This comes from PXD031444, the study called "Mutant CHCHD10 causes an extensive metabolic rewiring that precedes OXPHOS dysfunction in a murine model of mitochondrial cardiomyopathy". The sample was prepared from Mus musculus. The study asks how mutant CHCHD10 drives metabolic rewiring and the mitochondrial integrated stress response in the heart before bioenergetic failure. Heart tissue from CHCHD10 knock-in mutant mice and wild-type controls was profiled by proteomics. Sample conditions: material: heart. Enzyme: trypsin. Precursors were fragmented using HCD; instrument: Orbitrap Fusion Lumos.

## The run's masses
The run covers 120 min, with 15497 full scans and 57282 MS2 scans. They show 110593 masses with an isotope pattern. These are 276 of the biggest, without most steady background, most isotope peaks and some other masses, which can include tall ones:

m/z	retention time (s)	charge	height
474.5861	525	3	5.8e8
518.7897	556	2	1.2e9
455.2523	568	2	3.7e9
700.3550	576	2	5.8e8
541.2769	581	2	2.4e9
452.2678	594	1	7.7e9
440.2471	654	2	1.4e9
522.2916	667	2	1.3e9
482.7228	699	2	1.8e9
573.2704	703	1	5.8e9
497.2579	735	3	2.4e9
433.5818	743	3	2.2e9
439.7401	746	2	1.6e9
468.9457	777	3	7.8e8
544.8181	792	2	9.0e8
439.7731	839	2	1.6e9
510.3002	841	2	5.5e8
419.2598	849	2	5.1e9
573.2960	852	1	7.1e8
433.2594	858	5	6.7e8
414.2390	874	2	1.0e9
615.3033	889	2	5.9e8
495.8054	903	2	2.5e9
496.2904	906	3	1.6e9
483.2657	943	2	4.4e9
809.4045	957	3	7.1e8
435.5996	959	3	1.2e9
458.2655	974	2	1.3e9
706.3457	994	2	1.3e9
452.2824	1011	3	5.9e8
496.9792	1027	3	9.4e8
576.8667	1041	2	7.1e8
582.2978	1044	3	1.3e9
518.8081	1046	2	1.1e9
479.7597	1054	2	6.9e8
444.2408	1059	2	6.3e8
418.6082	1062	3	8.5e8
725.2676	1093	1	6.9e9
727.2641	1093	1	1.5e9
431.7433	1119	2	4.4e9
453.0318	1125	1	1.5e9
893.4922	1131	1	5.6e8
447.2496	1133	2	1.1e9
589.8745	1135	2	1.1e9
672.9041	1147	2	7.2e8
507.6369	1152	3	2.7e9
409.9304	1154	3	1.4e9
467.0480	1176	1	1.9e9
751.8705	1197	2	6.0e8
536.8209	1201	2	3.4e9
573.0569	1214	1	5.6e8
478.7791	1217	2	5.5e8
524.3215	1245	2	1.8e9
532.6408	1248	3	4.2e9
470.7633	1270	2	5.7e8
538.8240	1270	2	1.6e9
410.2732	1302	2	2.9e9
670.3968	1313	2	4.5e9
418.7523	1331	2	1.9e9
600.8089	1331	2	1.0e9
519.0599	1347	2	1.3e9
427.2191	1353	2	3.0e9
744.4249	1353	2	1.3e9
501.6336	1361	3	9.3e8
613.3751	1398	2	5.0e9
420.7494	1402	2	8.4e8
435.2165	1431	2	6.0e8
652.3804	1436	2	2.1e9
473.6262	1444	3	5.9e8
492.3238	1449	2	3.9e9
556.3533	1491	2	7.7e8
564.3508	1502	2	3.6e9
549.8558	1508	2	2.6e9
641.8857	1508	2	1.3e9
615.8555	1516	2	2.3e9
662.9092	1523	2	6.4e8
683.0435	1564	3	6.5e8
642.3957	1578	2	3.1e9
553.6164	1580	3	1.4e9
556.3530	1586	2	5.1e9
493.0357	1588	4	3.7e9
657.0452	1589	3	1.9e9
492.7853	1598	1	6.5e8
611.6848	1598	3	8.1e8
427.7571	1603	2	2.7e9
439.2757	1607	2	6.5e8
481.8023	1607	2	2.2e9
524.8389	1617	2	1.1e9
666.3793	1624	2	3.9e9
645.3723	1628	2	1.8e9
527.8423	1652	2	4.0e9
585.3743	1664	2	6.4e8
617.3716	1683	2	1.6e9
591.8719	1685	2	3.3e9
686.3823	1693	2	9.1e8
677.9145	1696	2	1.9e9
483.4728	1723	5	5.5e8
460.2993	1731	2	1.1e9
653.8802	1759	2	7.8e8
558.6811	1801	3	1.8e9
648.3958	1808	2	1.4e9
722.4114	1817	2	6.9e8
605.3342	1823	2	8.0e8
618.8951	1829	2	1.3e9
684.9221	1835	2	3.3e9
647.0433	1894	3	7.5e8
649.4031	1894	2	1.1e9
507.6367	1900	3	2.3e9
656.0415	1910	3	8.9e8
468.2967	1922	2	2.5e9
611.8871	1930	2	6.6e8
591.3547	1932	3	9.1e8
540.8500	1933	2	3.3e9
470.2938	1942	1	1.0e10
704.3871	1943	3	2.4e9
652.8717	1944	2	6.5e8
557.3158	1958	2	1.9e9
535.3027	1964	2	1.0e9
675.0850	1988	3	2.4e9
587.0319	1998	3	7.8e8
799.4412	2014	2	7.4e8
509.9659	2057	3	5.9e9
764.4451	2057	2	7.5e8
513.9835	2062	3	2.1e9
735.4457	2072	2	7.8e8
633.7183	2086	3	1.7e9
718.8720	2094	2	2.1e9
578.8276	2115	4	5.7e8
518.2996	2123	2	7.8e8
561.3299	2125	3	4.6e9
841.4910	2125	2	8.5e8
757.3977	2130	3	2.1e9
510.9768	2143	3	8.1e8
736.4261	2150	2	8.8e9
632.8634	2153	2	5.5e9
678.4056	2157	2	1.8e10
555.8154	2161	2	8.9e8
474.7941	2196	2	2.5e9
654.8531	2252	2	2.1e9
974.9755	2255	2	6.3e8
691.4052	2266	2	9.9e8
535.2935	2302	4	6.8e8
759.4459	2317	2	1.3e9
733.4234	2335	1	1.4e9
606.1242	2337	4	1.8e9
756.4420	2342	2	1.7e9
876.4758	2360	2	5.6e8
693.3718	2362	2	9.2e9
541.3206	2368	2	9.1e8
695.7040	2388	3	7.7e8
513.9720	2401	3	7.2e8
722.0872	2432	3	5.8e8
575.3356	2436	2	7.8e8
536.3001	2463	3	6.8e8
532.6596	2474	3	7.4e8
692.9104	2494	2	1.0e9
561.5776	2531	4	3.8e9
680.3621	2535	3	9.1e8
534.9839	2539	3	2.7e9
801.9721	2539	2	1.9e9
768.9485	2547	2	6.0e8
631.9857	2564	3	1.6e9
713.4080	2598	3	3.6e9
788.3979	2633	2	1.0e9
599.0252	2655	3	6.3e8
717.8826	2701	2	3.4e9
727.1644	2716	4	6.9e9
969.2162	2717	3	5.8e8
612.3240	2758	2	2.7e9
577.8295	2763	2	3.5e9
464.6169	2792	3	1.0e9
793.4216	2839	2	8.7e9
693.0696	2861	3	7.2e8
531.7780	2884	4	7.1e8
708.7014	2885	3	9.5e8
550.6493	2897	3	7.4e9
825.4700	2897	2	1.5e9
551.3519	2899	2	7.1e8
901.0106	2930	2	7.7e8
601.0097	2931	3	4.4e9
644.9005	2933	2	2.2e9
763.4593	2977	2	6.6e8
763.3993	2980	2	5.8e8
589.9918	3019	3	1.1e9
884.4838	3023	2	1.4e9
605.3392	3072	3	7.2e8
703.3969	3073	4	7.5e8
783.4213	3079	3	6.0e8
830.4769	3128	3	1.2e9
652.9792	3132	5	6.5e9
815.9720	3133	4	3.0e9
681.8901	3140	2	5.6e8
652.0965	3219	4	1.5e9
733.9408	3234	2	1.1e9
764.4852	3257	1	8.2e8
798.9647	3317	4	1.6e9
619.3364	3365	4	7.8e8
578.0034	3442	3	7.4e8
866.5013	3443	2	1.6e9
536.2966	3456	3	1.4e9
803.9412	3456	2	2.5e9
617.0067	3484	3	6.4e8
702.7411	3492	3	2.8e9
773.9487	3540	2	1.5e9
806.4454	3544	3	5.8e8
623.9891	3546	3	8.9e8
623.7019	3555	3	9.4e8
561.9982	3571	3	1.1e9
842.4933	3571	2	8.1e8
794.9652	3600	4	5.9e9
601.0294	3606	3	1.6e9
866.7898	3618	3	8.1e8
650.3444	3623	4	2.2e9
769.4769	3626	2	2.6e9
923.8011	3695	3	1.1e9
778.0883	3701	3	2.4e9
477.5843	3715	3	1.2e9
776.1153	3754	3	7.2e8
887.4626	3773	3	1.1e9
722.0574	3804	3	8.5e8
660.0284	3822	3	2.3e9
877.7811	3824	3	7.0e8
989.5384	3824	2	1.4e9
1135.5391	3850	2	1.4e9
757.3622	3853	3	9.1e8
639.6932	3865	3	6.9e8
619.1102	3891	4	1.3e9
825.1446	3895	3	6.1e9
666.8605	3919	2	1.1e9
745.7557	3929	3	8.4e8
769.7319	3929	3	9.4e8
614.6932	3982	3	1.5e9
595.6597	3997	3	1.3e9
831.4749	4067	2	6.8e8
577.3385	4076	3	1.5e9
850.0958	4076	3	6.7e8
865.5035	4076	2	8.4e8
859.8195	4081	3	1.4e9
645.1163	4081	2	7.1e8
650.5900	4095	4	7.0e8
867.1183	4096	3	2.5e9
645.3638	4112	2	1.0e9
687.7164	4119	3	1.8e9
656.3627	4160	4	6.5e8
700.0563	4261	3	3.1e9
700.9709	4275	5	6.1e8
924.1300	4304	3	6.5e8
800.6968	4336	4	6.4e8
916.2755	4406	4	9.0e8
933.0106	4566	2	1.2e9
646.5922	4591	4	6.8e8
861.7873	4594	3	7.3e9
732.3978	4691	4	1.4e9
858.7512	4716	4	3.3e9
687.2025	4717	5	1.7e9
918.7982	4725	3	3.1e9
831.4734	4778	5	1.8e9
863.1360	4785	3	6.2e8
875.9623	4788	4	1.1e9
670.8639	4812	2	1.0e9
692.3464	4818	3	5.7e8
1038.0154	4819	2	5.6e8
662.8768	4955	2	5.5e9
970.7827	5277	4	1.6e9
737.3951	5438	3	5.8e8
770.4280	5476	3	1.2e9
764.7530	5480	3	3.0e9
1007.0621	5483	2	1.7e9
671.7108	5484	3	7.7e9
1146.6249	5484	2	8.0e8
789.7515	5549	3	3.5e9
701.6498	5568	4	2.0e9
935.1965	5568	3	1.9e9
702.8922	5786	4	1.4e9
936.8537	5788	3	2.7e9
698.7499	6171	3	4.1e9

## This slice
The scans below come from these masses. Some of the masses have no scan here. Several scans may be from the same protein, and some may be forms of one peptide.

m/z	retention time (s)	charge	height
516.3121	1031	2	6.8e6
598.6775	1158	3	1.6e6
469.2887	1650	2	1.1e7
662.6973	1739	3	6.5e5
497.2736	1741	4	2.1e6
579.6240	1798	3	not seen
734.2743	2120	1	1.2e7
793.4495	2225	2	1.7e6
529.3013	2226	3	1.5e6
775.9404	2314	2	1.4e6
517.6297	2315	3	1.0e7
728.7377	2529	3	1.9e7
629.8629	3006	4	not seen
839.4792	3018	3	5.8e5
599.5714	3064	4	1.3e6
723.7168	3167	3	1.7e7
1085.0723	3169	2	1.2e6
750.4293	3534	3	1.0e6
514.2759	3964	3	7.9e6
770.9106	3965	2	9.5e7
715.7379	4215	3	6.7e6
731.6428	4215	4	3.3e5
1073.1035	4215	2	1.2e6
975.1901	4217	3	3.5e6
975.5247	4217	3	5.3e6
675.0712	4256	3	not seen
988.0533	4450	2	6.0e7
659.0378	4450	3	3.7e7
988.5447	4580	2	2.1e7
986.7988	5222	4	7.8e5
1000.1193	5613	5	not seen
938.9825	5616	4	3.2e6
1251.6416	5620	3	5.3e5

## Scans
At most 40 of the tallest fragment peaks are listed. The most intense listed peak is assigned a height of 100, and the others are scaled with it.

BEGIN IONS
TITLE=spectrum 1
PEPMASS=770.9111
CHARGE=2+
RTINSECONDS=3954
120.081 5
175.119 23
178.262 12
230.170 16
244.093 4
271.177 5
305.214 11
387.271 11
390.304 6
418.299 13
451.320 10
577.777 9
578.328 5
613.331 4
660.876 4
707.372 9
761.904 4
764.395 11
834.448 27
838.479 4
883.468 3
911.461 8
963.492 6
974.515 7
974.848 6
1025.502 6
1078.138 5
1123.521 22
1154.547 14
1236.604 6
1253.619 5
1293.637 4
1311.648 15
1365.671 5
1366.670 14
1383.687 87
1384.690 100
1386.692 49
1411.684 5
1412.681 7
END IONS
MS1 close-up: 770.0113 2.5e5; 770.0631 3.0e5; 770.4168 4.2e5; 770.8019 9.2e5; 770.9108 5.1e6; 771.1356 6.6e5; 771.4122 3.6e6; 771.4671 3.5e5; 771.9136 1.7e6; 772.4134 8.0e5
Putative IDs:
1) [TMTpro]-LC[Carbamidomethyl]EGFNEVLR - 0.99
What each peak is:
120.081	imm. F
175.119	y(1)
271.177	y(2)-NH3
305.214	intact tag
387.271	y(3)
390.304	a(1)
418.299	b(1)
578.328	b(2)
613.331	y(5)-NH3
707.372	b(3)
761.904	prec-H2O^2
764.395	b(4)
834.448	y(7)
883.468	a(5)
911.461	b(5)
963.492	y(8)
1025.502	b(6)
1123.521	y(9)
1154.547	b(7)
1253.619	b(8)

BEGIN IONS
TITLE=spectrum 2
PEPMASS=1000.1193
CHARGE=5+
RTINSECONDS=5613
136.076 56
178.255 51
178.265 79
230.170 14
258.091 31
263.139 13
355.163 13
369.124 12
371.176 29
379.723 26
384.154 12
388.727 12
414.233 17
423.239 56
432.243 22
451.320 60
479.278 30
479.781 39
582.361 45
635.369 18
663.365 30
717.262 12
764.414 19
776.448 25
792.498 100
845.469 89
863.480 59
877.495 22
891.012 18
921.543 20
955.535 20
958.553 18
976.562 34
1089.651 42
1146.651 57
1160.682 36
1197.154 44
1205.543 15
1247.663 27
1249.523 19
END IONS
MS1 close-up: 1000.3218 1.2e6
Putative IDs:
1) [TMTpro]-SSPSLSILAGGQC[Carbamidomethyl]NESVGYYVEPC[Carbamidomethyl]IIESK[TMTpro]DPQEPIMK[TMTpro] as its M+1 isotope - 0.70
2) [TMTpro]-SSPSLSILAGGQC[Carbamidomethyl]N[Deamidated]ESVGYYVEPC[Carbamidomethyl]IIESK[TMTpro]DPQEPIMK[TMTpro] - 0.15
The 1 Da shift has two readings: isotope or deamidation.
What each peak is (top candidate):
136.076	imm. Y
258.091	internal PC[Carbamidomethyl]
263.139	internal YV
355.163	internal PQE
371.176	internal PC[Carbamidomethyl]I
384.154	internal GYY
451.320	y(1)
479.278	b(2)
582.361	y(2)
635.369	a(4)
663.365	b(4)
764.414	internal ESK[TMTpro]D
776.448	b(5)
792.498	y(4)
845.469	b(6)-H2O
863.480	b(6)
891.012	y(10)^2
921.543	y(5)
955.535	y(11)^2
958.553	b(7)-H2O
976.562	b(7)
1089.651	b(8)
1146.651	y(7)
1160.682	b(9)
1197.154	y(15)^2

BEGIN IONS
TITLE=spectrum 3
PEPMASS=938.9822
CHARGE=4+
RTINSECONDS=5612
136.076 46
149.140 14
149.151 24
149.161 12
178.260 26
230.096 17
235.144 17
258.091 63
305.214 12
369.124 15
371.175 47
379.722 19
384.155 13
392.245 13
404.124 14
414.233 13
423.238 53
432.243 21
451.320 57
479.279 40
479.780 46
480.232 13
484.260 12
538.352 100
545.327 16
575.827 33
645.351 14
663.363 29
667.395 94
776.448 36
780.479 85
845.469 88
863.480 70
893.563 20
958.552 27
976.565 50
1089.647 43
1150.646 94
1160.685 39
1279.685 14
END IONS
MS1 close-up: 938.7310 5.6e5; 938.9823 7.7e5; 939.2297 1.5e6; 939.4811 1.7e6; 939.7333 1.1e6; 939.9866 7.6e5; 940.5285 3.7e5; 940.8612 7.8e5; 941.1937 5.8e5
Putative IDs:
1) [TMTpro]-SSPSLSILAGGQC[Carbamidomethyl]NESVGYYVEPC[Carbamidomethyl]IIESK[TMTpro] - 0.99
What each peak is:
136.076	imm. Y
230.096	internal PC[Carbamidomethyl]-CO
258.091	internal PC[Carbamidomethyl]
305.214	intact tag
371.175	internal PC[Carbamidomethyl]I
384.155	internal GYY
392.245	b(1)
404.124	internal C[Carbamidomethyl]NE
451.320	y(1)
479.279	b(2)
484.260	internal PC[Carbamidomethyl]II
538.352	y(2)
575.827	y(7)^2
645.351	b(4)-H2O
663.363	b(4)
667.395	y(3)
776.448	b(5)
780.479	y(4)
845.469	b(6)-H2O
863.480	b(6)
893.563	y(5)
958.552	b(7)-H2O
976.565	b(7)
1089.647	b(8)
1150.646	y(7)
1160.685	b(9)
1279.685	y(8)

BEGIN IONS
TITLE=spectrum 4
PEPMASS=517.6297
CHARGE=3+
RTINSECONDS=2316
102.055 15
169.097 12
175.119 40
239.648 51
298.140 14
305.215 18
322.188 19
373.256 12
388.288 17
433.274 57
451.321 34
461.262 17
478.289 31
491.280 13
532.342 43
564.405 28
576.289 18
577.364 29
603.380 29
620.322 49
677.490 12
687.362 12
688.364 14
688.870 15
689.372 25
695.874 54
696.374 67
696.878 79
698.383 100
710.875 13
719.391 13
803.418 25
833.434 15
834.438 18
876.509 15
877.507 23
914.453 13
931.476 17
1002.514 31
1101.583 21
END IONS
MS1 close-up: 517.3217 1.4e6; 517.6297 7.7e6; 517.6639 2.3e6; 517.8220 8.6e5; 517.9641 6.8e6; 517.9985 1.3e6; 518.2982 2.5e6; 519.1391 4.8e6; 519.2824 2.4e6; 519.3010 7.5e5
Putative IDs:
1) [TMTpro]-QVAQNLDRFR - 0.99
What each peak is:
175.119	y(1)
239.648	y(3)^2
305.215	intact tag
322.188	y(2)
433.274	b(1)
461.262	y(3)-NH3
478.289	y(3)
532.342	b(2)
576.289	y(4)-NH3
603.380	b(3)
689.372	y(5)-NH3
803.418	y(6)-NH3
931.476	y(7)-NH3
1002.514	y(8)-NH3
1101.583	y(9)-NH3

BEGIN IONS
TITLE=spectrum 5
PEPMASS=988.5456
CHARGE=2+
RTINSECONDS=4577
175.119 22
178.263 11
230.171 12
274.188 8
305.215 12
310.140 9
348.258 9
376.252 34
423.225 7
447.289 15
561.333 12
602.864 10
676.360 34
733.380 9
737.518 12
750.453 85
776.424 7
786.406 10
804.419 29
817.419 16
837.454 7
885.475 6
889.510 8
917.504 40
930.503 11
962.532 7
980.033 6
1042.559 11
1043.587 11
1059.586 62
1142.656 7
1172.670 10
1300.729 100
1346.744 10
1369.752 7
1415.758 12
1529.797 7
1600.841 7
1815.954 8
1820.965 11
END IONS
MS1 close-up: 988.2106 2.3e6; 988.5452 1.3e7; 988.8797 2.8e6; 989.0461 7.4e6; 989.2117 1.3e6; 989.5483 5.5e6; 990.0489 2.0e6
Putative IDs:
1) [TMTpro]-AANN[Deamidated]GALPPDLSYIVR - 0.99
What each peak is:
175.119	y(1)
274.188	y(2)
305.215	intact tag
310.140	internal PPD
348.258	a(1)
376.252	b(1)
423.225	internal LPPD
447.289	b(2)
561.333	b(3)
676.360	b(4)
733.380	b(5)
750.453	y(6)
776.424	a(6)
786.406	b(6)-H2O
804.419	b(6)
889.510	a(7)
917.504	b(7)
962.532	y(8)
980.033	prec-NH3^2
1042.559	y(9)-NH3
1059.586	y(9)
1172.670	y(10)
1300.729	y(12)
1415.758	y(13)
1529.797	y(14)
1600.841	y(15)

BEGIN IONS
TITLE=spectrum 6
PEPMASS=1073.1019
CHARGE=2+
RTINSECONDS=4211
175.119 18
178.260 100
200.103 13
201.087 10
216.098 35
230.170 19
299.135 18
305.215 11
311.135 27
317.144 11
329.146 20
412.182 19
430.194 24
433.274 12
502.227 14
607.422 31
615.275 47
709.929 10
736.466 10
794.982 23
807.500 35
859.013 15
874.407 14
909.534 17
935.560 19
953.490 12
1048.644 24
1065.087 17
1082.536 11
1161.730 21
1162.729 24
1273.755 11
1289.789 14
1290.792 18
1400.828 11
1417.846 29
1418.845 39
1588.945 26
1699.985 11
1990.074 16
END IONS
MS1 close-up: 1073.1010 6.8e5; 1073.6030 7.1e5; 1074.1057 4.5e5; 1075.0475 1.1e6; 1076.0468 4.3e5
Putative IDs:
1) [Acetyl]-ASQTQGIQQLLQAEK[TMTpro]R - 0.99
What each peak is:
175.119	y(1)
200.103	internal QA
201.087	b(2)
216.098	internal SQ
299.135	internal SQT-H2O
305.215	intact tag
311.135	b(3)-H2O
317.144	internal SQT
329.146	b(3)
412.182	b(4)-H2O
430.194	b(4)
607.422	y(2)
615.275	b(6)
736.466	y(3)
807.500	y(4)
935.560	y(5)
1048.644	y(6)
1161.730	y(7)
1162.729	y(7) iso1
1289.789	y(8)
1290.792	y(8) iso1
1400.828	y(9)-NH3
1417.846	y(9)
1418.845	y(9) iso1

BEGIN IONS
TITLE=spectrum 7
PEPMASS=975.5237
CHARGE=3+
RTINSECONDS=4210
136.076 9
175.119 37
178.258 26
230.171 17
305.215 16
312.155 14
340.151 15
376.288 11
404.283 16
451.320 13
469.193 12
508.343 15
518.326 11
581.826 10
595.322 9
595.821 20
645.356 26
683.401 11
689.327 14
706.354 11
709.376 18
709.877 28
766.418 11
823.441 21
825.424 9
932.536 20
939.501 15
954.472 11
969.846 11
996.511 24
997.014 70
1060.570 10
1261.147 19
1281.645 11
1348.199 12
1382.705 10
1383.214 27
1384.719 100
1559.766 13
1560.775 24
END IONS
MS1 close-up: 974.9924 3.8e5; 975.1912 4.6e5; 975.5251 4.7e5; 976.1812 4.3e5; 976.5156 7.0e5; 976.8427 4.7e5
Putative IDs:
1) [TMTpro]-VNVTVDYIRPASPATETVPAFSER as its M+1 isotope - 0.40
What each peak is:
136.076	imm. Y
175.119	y(1)
305.215	intact tag
376.288	a(1)
404.283	b(1)
518.326	b(2)
689.327	y(6)-NH3
706.354	y(6)
932.536	b(6)
996.511	y(18)^2
997.014	y(18)^2 iso1
1559.766	y(15)
1560.775	y(15) iso1

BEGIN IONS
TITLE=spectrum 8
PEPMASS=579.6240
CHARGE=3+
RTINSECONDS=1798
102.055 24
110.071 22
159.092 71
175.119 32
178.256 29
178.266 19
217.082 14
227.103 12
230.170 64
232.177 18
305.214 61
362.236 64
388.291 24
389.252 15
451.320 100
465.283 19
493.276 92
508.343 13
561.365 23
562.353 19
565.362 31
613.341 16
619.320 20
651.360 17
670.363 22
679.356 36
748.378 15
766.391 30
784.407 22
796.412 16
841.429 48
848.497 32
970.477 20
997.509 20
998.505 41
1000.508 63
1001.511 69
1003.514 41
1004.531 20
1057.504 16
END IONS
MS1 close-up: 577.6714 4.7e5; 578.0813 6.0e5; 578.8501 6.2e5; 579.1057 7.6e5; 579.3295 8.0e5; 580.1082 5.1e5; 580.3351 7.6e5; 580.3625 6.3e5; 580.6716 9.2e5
Putative IDs:
1) [TMTpro]-GMWSEGNGSHTIR as its M+1 isotope - 0.99
What each peak is:
102.055	imm. E
110.071	imm. H
159.092	imm. W
175.119	y(1)
217.082	internal SE
305.214	intact tag
362.236	b(1)
389.252	y(3)
465.283	a(2)
493.276	b(2)
613.341	y(5)
651.360	a(3)
670.363	y(6)
679.356	b(3)
748.378	b(4)-H2O
766.391	b(4)
784.407	y(7)
841.429	y(8)
970.477	y(9)
1057.504	y(10)

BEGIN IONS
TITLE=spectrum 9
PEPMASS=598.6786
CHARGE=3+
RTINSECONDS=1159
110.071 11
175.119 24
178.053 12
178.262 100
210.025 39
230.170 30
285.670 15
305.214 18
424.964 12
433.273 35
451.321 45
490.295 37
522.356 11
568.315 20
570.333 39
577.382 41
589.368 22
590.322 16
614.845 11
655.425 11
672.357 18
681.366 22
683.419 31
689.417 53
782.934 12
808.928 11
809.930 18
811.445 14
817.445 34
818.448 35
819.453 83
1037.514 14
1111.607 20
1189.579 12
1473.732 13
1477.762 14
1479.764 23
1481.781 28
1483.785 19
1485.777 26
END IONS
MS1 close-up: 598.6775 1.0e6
Putative IDs:
1) [TMTpro]-QHIPYREDK[TMTpro] - 0.99
What each peak is:
110.071	imm. H
285.670	b(2)^2
305.214	intact tag
433.273	b(1)
451.321	y(1)
570.333	b(2)
614.845	b(7)^2
655.425	a(3)
672.357	b(8)^2
683.419	b(3)
1111.607	y(6)

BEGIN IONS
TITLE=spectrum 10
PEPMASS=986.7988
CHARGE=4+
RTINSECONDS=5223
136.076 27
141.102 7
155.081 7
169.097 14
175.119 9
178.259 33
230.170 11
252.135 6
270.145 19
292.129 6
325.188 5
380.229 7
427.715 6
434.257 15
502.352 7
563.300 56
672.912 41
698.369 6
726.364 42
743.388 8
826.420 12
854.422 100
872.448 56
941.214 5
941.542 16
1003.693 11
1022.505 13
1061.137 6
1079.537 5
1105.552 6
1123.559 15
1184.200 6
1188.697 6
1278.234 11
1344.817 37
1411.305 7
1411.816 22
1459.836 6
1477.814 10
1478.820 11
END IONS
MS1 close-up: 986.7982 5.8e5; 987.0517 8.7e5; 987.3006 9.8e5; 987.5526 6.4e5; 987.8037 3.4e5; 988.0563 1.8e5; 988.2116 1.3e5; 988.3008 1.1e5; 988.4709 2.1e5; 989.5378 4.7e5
Putative IDs:
1) [TMTpro]-EEYQPATPGLGMFVEVK[TMTpro]DPEDK[TMTpro]VILAR - 0.90
What each peak is:
136.076	imm. Y
141.102	internal PA-CO
155.081	internal PG
169.097	internal PA
175.119	y(1)
252.135	internal PAT-H2O
270.145	internal PAT
292.129	internal YQ
325.188	internal PGLG
434.257	b(1)
502.352	y(6)^2
563.300	b(2)
672.912	y(9)^2
698.369	a(3)
726.364	b(3)
854.422	b(4)
941.214	y(20)^3
941.542	y(20)^3 iso1
1003.693	y(6)
1022.505	b(6)
1105.552	b(7)-H2O
1123.559	b(7)
1344.817	y(9)
1411.305	y(20)^2
1411.816	y(20)^2 iso1
1459.836	y(10)

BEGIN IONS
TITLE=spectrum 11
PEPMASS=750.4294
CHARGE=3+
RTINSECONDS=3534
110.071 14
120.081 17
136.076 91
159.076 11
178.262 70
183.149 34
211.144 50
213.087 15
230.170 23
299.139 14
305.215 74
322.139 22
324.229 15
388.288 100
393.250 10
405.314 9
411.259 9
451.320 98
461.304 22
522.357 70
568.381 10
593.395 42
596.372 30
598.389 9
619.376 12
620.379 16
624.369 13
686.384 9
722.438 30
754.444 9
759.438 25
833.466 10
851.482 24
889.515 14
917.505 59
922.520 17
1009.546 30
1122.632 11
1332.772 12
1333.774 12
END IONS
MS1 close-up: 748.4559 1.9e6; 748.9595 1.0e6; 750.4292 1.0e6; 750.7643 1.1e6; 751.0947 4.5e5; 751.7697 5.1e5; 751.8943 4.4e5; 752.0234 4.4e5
Putative IDs:
1) SAYYK[TMTpro]PLLSAEEAAK[TMTpro] - 0.99
What each peak is:
136.076	imm. Y
159.076	b(2)
183.149	internal PL-CO
211.144	internal PL
305.215	intact tag
322.139	b(3)
324.229	internal PLL
411.259	internal PLLS
451.320	y(1)
522.357	y(2)
568.381	internal YK[TMTpro]-CO
593.395	y(3)
596.372	internal YK[TMTpro]
722.438	y(4)
759.438	internal YYK[TMTpro]
833.466	y(5)-H2O
851.482	y(5)
889.515	a(5)
917.505	b(5)
922.520	y(6)
1009.546	y(7)
1122.632	y(8)
1332.772	y(10)
1333.774	y(10) iso1

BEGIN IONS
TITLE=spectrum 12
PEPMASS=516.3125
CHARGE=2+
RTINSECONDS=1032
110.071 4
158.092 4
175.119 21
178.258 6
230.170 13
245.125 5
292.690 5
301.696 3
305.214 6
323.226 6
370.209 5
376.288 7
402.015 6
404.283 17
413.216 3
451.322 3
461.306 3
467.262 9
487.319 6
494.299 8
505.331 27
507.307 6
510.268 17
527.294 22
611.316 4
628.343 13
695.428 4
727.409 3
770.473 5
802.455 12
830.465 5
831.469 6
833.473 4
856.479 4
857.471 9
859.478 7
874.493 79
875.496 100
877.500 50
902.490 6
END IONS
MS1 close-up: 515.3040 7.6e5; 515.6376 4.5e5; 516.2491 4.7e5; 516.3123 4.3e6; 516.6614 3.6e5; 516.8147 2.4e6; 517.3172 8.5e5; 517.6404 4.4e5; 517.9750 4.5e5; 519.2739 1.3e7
Putative IDs:
1) [TMTpro]-VTPPASR - 0.98
What each peak is:
158.092	y(1)-NH3
175.119	y(1)
245.125	y(2)-NH3
305.214	intact tag
376.288	a(1)
404.283	b(1)
413.216	y(4)-NH3
487.319	b(2)-H2O
505.331	b(2)
507.307	prec-H2O^2
510.268	y(5)-NH3
527.294	y(5)
611.316	y(6)-NH3
628.343	y(6)
770.473	b(5)

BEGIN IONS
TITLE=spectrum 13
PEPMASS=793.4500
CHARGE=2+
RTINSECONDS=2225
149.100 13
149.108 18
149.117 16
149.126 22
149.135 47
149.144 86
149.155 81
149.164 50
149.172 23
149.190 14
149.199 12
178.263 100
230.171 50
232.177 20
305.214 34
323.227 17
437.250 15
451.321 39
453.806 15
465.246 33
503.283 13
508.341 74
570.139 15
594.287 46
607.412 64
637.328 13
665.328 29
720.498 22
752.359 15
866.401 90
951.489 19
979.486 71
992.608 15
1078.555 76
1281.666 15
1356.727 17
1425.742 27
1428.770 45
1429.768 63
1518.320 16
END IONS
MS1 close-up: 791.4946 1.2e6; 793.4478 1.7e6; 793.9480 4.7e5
Putative IDs:
1) [TMTpro]-C[Carbamidomethyl]EASNIVGK[TMTpro] - 0.99
What each peak is:
305.214	intact tag
437.250	a(1)
451.321	y(1)
465.246	b(1)
508.341	y(2)
594.287	b(2)
607.412	y(3)
637.328	a(3)
665.328	b(3)
720.498	y(4)
752.359	b(4)
866.401	b(5)
951.489	a(6)
979.486	b(6)
992.608	y(7)
1078.555	b(7)

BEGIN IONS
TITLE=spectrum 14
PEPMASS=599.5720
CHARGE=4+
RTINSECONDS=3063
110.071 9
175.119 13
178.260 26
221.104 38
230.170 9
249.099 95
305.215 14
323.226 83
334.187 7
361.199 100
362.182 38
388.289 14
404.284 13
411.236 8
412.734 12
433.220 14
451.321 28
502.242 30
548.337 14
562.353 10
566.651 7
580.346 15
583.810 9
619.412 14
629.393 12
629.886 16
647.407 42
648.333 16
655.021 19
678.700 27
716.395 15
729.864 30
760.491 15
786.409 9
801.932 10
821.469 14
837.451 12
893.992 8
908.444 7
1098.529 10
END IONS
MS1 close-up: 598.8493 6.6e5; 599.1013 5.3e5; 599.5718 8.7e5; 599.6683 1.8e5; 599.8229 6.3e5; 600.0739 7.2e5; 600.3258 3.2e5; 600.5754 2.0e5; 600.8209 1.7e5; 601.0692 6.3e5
Putative IDs:
1) [TMTpro]-Q[Ammonia-loss]HLASIYEK[TMTpro]EEDWR - 0.35
What each peak is:
110.071	imm. H
175.119	y(1)
305.215	intact tag
361.199	y(2)
412.734	b(5)^2
583.810	y(6)^2
648.333	y(7)^2
729.864	y(8)^2
786.409	y(9)^2

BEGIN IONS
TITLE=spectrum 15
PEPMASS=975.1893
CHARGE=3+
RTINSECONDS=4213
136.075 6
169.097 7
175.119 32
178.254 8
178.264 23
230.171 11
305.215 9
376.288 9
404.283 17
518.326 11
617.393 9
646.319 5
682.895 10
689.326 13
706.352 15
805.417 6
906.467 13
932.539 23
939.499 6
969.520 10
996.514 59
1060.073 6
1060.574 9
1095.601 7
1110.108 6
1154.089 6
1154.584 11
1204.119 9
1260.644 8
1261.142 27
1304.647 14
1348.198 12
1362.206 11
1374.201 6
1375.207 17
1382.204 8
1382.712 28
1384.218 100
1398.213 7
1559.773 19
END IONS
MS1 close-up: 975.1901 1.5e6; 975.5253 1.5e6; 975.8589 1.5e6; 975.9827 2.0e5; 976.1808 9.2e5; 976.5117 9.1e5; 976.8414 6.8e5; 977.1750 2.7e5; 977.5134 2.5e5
Putative IDs:
1) [TMTpro]-VNVTVDYIRPASPATETVPAFSER - 0.90
What each peak is:
136.075	imm. Y
169.097	internal PA
175.119	y(1)
305.215	intact tag
376.288	a(1)
404.283	b(1)
518.326	b(2)
617.393	b(3)
682.895	b(9)^2
689.326	y(6)-NH3
706.352	y(6)
805.417	y(7)
906.467	y(8)
932.539	b(6)
969.520	prec-NH3^3
996.514	y(18)^2
1060.073	b(17)^2
1060.574	b(17)^2 iso1
1095.601	b(7)
1154.089	y(21)^2
1154.584	y(21)^2 iso1
1260.644	y(23)^2
1304.647	y(12)
1375.207	b(23)^2
1559.773	y(15)

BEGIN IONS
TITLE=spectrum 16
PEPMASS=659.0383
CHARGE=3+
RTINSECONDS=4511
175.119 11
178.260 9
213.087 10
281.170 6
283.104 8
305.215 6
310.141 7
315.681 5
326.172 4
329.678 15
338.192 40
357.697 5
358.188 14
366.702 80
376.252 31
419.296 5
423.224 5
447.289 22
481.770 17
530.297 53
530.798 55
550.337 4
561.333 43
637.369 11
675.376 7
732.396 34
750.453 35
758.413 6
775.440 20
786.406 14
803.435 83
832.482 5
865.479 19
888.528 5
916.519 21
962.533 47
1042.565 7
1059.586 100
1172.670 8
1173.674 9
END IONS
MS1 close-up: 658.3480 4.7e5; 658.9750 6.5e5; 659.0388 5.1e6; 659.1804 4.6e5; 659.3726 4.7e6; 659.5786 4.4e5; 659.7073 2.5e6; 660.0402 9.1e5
Compared with scan 5, the neutral mass is about 0.98 Da lighter. Recurring here: that scan's b(1), b(2), b(3), y(1), y(6), y(8), y(9) and y(10). Shifted by that mass: that scan's b(4) to 675.376, b(5) to 732.396, b(6) to 803.435, b(7) to 916.519.
Putative IDs:
1) [TMTpro]-AANNGALPPDLSYIVR - 0.99
What each peak is:
175.119	y(1)
213.087	internal PD
305.215	intact tag
310.141	internal PPD
326.172	internal PDL
376.252	b(1)
419.296	a(2)
423.224	internal LPPD
447.289	b(2)
481.770	y(8)^2
530.297	y(9)^2
530.798	y(9)^2 iso1
550.337	y(4)
561.333	b(3)
637.369	y(5)
675.376	b(4)
732.396	b(5)
750.453	y(6)
775.440	a(6)
786.406	b(6)-NH3
803.435	b(6)
865.479	y(7)
888.528	a(7)
916.519	b(7)
962.533	y(8)
1042.565	y(9)-NH3
1059.586	y(9)
1172.670	y(10)
1173.674	y(10) iso1

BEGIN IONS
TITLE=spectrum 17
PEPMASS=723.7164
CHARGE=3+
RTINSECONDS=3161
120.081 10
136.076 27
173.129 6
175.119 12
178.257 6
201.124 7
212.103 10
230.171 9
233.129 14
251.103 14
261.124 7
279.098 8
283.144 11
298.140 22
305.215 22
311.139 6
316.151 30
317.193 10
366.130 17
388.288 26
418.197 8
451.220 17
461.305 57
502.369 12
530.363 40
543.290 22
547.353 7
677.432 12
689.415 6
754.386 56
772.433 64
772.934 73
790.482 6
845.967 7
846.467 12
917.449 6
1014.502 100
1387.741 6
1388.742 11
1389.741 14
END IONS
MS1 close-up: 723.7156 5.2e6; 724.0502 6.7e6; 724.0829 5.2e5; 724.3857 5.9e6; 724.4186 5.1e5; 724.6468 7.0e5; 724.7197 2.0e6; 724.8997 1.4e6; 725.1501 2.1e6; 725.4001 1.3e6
Putative IDs:
1) LSDYFPK[TMTpro]PYPNPEAAR - 0.99
What each peak is:
120.081	imm. F
136.076	imm. Y
173.129	a(2)
175.119	y(1)
201.124	b(2)
212.103	internal PN
233.129	internal PY-CO
251.103	internal DY-CO
261.124	internal PY
279.098	internal DY
283.144	internal YF-CO
298.140	b(3)-H2O
305.215	intact tag
311.139	internal YF
316.151	b(3)
317.193	y(3)
366.130	internal SDY
502.369	internal PK[TMTpro]-CO
530.363	internal PK[TMTpro]
543.290	y(5)
677.432	internal FPK[TMTpro]
754.386	y(7)
772.433	y(11)^2
772.934	y(11)^2 iso1
790.482	internal PK[TMTpro]PY
845.967	y(12)^2
846.467	y(12)^2 iso1
917.449	y(8)
1014.502	y(9)

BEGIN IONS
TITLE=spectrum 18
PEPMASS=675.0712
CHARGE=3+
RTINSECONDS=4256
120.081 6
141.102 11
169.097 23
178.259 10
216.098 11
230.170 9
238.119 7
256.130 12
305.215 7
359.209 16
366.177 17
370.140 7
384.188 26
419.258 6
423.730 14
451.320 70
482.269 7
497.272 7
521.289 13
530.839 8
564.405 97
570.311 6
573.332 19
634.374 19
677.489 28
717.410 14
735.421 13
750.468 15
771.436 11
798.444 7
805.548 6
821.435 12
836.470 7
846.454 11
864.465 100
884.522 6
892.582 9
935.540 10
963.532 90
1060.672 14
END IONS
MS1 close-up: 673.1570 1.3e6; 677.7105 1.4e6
Putative IDs:
1) [TMTpro]-SELTEVPASQILK[TMTpro] - 0.99
What each peak is:
141.102	internal PA-CO
169.097	internal PA
216.098	internal SQ
238.119	internal PAS-H2O
256.130	internal PAS
305.215	intact tag
384.188	internal PASQ
451.320	y(1)
497.272	internal PASQI
521.289	b(2)
530.839	y(7)^2
564.405	y(2)
634.374	b(3)
677.489	y(3)
717.410	b(4)-H2O
735.421	b(4)
805.548	y(4)
836.470	a(5)
846.454	b(5)-H2O
864.465	b(5)
892.582	y(5)
935.540	a(6)
963.532	b(6)
1060.672	y(7)

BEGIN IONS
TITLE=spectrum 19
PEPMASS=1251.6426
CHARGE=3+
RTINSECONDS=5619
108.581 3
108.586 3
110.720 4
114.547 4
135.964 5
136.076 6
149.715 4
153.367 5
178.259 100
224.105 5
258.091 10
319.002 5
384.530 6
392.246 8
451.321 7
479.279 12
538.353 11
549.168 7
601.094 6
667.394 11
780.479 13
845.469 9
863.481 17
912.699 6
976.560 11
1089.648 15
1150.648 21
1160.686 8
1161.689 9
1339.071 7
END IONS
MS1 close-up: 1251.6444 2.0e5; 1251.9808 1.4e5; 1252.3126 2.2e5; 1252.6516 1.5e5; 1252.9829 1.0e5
Same neutral mass as scan 3, at another charge and at about the same time. Recurring here: that scan's b(7), b(8), b(9), y(1), y(2), y(3), y(4) and y(7).
Putative IDs:
1) [TMTpro]-SSPSLSILAGGQC[Carbamidomethyl]NESVGYYVEPC[Carbamidomethyl]IIESK[TMTpro] - 0.90
What each peak is:
136.076	imm. Y
258.091	internal PC[Carbamidomethyl]
392.246	b(1)
451.321	y(1)
479.279	b(2)
538.353	y(2)
667.394	y(3)
780.479	y(4)
845.469	b(6)-H2O
863.481	b(6)
976.560	b(7)
1089.648	b(8)
1150.648	y(7)
1160.686	b(9)
1161.689	b(9) iso1

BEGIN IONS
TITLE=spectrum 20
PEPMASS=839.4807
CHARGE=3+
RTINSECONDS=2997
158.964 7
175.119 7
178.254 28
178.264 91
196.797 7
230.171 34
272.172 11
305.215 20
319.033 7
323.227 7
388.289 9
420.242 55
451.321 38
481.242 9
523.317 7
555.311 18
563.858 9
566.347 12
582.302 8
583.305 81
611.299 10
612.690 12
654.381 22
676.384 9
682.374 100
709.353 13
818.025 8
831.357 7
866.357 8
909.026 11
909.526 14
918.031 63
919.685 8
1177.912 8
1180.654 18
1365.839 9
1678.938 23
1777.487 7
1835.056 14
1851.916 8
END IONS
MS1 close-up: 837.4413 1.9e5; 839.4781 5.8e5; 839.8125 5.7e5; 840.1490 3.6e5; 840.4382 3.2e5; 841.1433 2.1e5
Putative IDs:
1) [TMTpro]-DYVPPTANLDQK[TMTpro]DK[TMTpro] - 0.90
What each peak is:
305.215	intact tag
420.242	b(1)
451.321	y(1)
481.242	internal PPTAN
555.311	a(2)
563.858	y(4)^2
566.347	y(2)
583.305	b(2)
654.381	a(3)
682.374	b(3)
909.026	y(11)-H2O^2
909.526	y(11)-NH3^2
918.031	y(11)^2
1835.056	y(11)

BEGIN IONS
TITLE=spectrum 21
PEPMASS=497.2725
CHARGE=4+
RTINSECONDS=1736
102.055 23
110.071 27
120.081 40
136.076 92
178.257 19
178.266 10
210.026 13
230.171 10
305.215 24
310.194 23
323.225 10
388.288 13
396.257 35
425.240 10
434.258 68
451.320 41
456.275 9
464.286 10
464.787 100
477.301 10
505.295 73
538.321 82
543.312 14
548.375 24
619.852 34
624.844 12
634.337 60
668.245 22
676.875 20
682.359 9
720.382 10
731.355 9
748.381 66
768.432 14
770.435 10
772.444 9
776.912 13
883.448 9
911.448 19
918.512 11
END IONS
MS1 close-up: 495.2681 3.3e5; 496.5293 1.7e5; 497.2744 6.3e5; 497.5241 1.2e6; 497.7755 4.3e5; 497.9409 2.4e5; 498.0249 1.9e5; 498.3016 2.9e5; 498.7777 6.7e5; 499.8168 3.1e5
Putative IDs:
1) [TMTpro]-EAENYFHSRPK[TMTpro] - 0.99
What each peak is:
102.055	imm. E
110.071	imm. H
120.081	imm. F
136.076	imm. Y
305.215	intact tag
310.194	y(5)^3
396.257	y(4)^2
434.258	b(1)
451.320	y(1)
456.275	y(5)-NH3^2
464.787	y(5)^2
477.301	a(2)
505.295	b(2)
538.321	y(6)^2
548.375	y(2)
619.852	y(7)^2
634.337	b(3)
676.875	y(8)^2
720.382	a(4)
731.355	b(4)-NH3
748.381	b(4)
776.912	y(10)^2
883.448	a(5)
911.448	b(5)

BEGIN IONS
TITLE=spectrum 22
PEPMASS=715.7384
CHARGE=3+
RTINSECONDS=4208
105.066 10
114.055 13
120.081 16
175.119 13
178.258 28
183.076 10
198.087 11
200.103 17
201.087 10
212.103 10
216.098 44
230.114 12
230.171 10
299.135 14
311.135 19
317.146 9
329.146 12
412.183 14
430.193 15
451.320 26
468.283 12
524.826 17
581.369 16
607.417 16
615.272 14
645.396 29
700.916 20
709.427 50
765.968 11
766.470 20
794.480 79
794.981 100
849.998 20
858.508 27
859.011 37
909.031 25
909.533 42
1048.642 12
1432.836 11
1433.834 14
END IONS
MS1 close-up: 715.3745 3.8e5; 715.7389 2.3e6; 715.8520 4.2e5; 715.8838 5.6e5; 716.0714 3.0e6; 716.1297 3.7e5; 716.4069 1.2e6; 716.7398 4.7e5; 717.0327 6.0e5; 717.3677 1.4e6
Same neutral mass as scan 6, at another charge and at about the same time. Recurring here: scan 6's b(2), b(3), b(4), b(6), y(1), y(2) and y(6).
Putative IDs:
1) [Acetyl]-ASQTQGIQQLLQAEK[TMTpro]R - 0.99
What each peak is:
114.055	b(1)
175.119	y(1)
183.076	b(2)-H2O
198.087	internal SQ-H2O
200.103	internal QA
201.087	b(2)
212.103	internal QT-H2O
216.098	internal SQ
230.114	internal QT
299.135	internal SQT-H2O
311.135	b(3)-H2O
317.146	internal SQT
329.146	b(3)
412.183	b(4)-H2O
430.193	b(4)
468.283	y(5)^2
524.826	y(6)^2
581.369	y(7)^2
607.417	y(2)
615.272	b(6)
645.396	y(8)^2
700.916	y(9)-NH3^2
709.427	y(9)^2
765.968	y(10)^2
766.470	y(10)^2 iso1
794.480	y(11)^2
794.981	y(11)^2 iso1
849.998	y(12)-NH3^2
858.508	y(12)^2
859.011	y(12)^2 iso1
909.031	y(13)^2
909.533	y(13)^2 iso1
1048.642	y(6)

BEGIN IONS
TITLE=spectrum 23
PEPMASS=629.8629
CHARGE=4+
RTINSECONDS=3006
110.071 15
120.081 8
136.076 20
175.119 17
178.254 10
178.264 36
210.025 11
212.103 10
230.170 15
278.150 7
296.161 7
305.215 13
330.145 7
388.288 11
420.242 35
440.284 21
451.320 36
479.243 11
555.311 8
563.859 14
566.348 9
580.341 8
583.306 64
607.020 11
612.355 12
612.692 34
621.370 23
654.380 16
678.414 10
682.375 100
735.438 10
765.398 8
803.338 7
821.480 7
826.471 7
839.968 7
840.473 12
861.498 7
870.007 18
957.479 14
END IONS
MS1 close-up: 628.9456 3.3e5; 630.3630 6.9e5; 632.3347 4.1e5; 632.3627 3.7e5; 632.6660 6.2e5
Same neutral mass as scan 20, in a different charge state and at about the same time. Recurring here: that scan's b(1), b(2), b(3), y(1), y(2) and y(4)^2.
Putative IDs:
1) [TMTpro]-DYVPPTANLDQK[TMTpro]DK[TMTpro] - 0.99
What each peak is:
136.076	imm. Y
278.150	internal PPT-H2O
296.161	internal PPT
305.215	intact tag
420.242	b(1)
451.320	y(1)
555.311	a(2)
563.859	y(4)^2
566.348	y(2)
583.306	b(2)
612.355	y(11)^3
621.370	y(5)^2
654.380	a(3)
682.375	b(3)

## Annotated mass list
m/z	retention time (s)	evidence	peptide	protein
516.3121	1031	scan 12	[TMTpro]-VTPPASR	Chchd2
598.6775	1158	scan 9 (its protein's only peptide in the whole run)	[TMTpro]-QHIPYREDK[TMTpro]	Csnk1a1 (rests on one peptide)
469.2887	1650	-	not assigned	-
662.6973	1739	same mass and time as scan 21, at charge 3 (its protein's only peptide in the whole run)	[TMTpro]-EAENYFHSRPK[TMTpro]	Pnpo (rests on one peptide)
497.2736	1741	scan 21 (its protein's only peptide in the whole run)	[TMTpro]-EAENYFHSRPK[TMTpro]	Pnpo (rests on one peptide)
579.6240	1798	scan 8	[TMTpro]-GMWSEGNGSHTIR as its M+1 isotope	Snd1
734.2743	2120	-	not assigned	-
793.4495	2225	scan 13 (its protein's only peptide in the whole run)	[TMTpro]-C[Carbamidomethyl]EASNIVGK[TMTpro]	Cadm1 (rests on one peptide)
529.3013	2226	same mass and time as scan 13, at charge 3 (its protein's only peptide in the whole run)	[TMTpro]-C[Carbamidomethyl]EASNIVGK[TMTpro]	Cadm1 (rests on one peptide)
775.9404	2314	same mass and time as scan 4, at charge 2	[TMTpro]-QVAQNLDRFR	Aldh4a1
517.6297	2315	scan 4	[TMTpro]-QVAQNLDRFR	Aldh4a1
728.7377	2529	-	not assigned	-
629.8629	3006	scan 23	[TMTpro]-DYVPPTANLDQK[TMTpro]DK[TMTpro]	Snd1
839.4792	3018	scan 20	[TMTpro]-DYVPPTANLDQK[TMTpro]DK[TMTpro]	Snd1
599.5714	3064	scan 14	[TMTpro]-Q[Ammonia-loss]HLASIYEK[TMTpro]EEDWR (only a guess)	Cops4, if the peptide is right
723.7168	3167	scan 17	LSDYFPK[TMTpro]PYPNPEAAR	Cyc1
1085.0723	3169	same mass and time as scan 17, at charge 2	LSDYFPK[TMTpro]PYPNPEAAR	Cyc1
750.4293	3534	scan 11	SAYYK[TMTpro]PLLSAEEAAK[TMTpro]	Snd1
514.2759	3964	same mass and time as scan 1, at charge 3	[TMTpro]-LC[Carbamidomethyl]EGFNEVLR	Chchd2
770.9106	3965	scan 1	[TMTpro]-LC[Carbamidomethyl]EGFNEVLR	Chchd2
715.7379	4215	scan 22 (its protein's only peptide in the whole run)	[Acetyl]-ASQTQGIQQLLQAEK[TMTpro]R	Atp6v1g2 (rests on one peptide)
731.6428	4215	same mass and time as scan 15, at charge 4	[TMTpro]-VNVTVDYIRPASPATETVPAFSER	Snd1
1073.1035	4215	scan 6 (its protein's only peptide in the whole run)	[Acetyl]-ASQTQGIQQLLQAEK[TMTpro]R	Atp6v1g2 (rests on one peptide)
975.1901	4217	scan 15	[TMTpro]-VNVTVDYIRPASPATETVPAFSER	Snd1
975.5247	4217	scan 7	[TMTpro]-VNVTVDYIRPASPATETVPAFSER as its M+1 isotope (only a guess)	Snd1, if the peptide is right
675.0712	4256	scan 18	[TMTpro]-SELTEVPASQILK[TMTpro]	Myoc
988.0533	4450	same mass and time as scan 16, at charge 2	[TMTpro]-AANNGALPPDLSYIVR	Cyc1
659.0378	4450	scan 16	[TMTpro]-AANNGALPPDLSYIVR	Cyc1
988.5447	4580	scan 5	[TMTpro]-AANN[Deamidated]GALPPDLSYIVR	Cyc1
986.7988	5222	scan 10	[TMTpro]-EEYQPATPGLGMFVEVK[TMTpro]DPEDK[TMTpro]VILAR	Tmed9
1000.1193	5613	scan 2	[TMTpro]-SSPSLSILAGGQC[Carbamidomethyl]NESVGYYVEPC[Carbamidomethyl]IIESK[TMTpro]DPQEPIMK[TMTpro] as its M+1 isotope (uncertain)	Aldh4a1
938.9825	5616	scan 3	[TMTpro]-SSPSLSILAGGQC[Carbamidomethyl]NESVGYYVEPC[Carbamidomethyl]IIESK[TMTpro]	Aldh4a1
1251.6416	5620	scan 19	[TMTpro]-SSPSLSILAGGQC[Carbamidomethyl]NESVGYYVEPC[Carbamidomethyl]IIESK[TMTpro]	Aldh4a1

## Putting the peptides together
- Scans 1 and 12: 2 peptides of Coiled-coil-helix-coiled-coil-helix domain-containing protein 2 (Chchd2, Q9D1L0). These scans cover residues 12-18 and 135-144 of its 153 residues.
- Scans 2, 3, 4 and 19: 3 peptides of Delta-1-pyrroline-5-carboxylate dehydrogenase, mitochondrial (Aldh4a1, Q8CHT0). These scans cover residues 296-305 and 408-444 of its 562 residues.
- Scans 5, 16 and 17: 2 peptides of Cytochrome c1, heme protein, mitochondrial (Cyc1, Q9D0M3). These scans cover residues 171-202 of its 325 residues.
- Scans 8, 11, 15, 20 and 23: 4 peptides of Staphylococcal nuclease domain-containing protein 1 (Snd1, Q78PY7). These scans cover residues 162-174, 328-341, 415-438 and 637-651 of its 910 residues. Scan 7 may belong here too.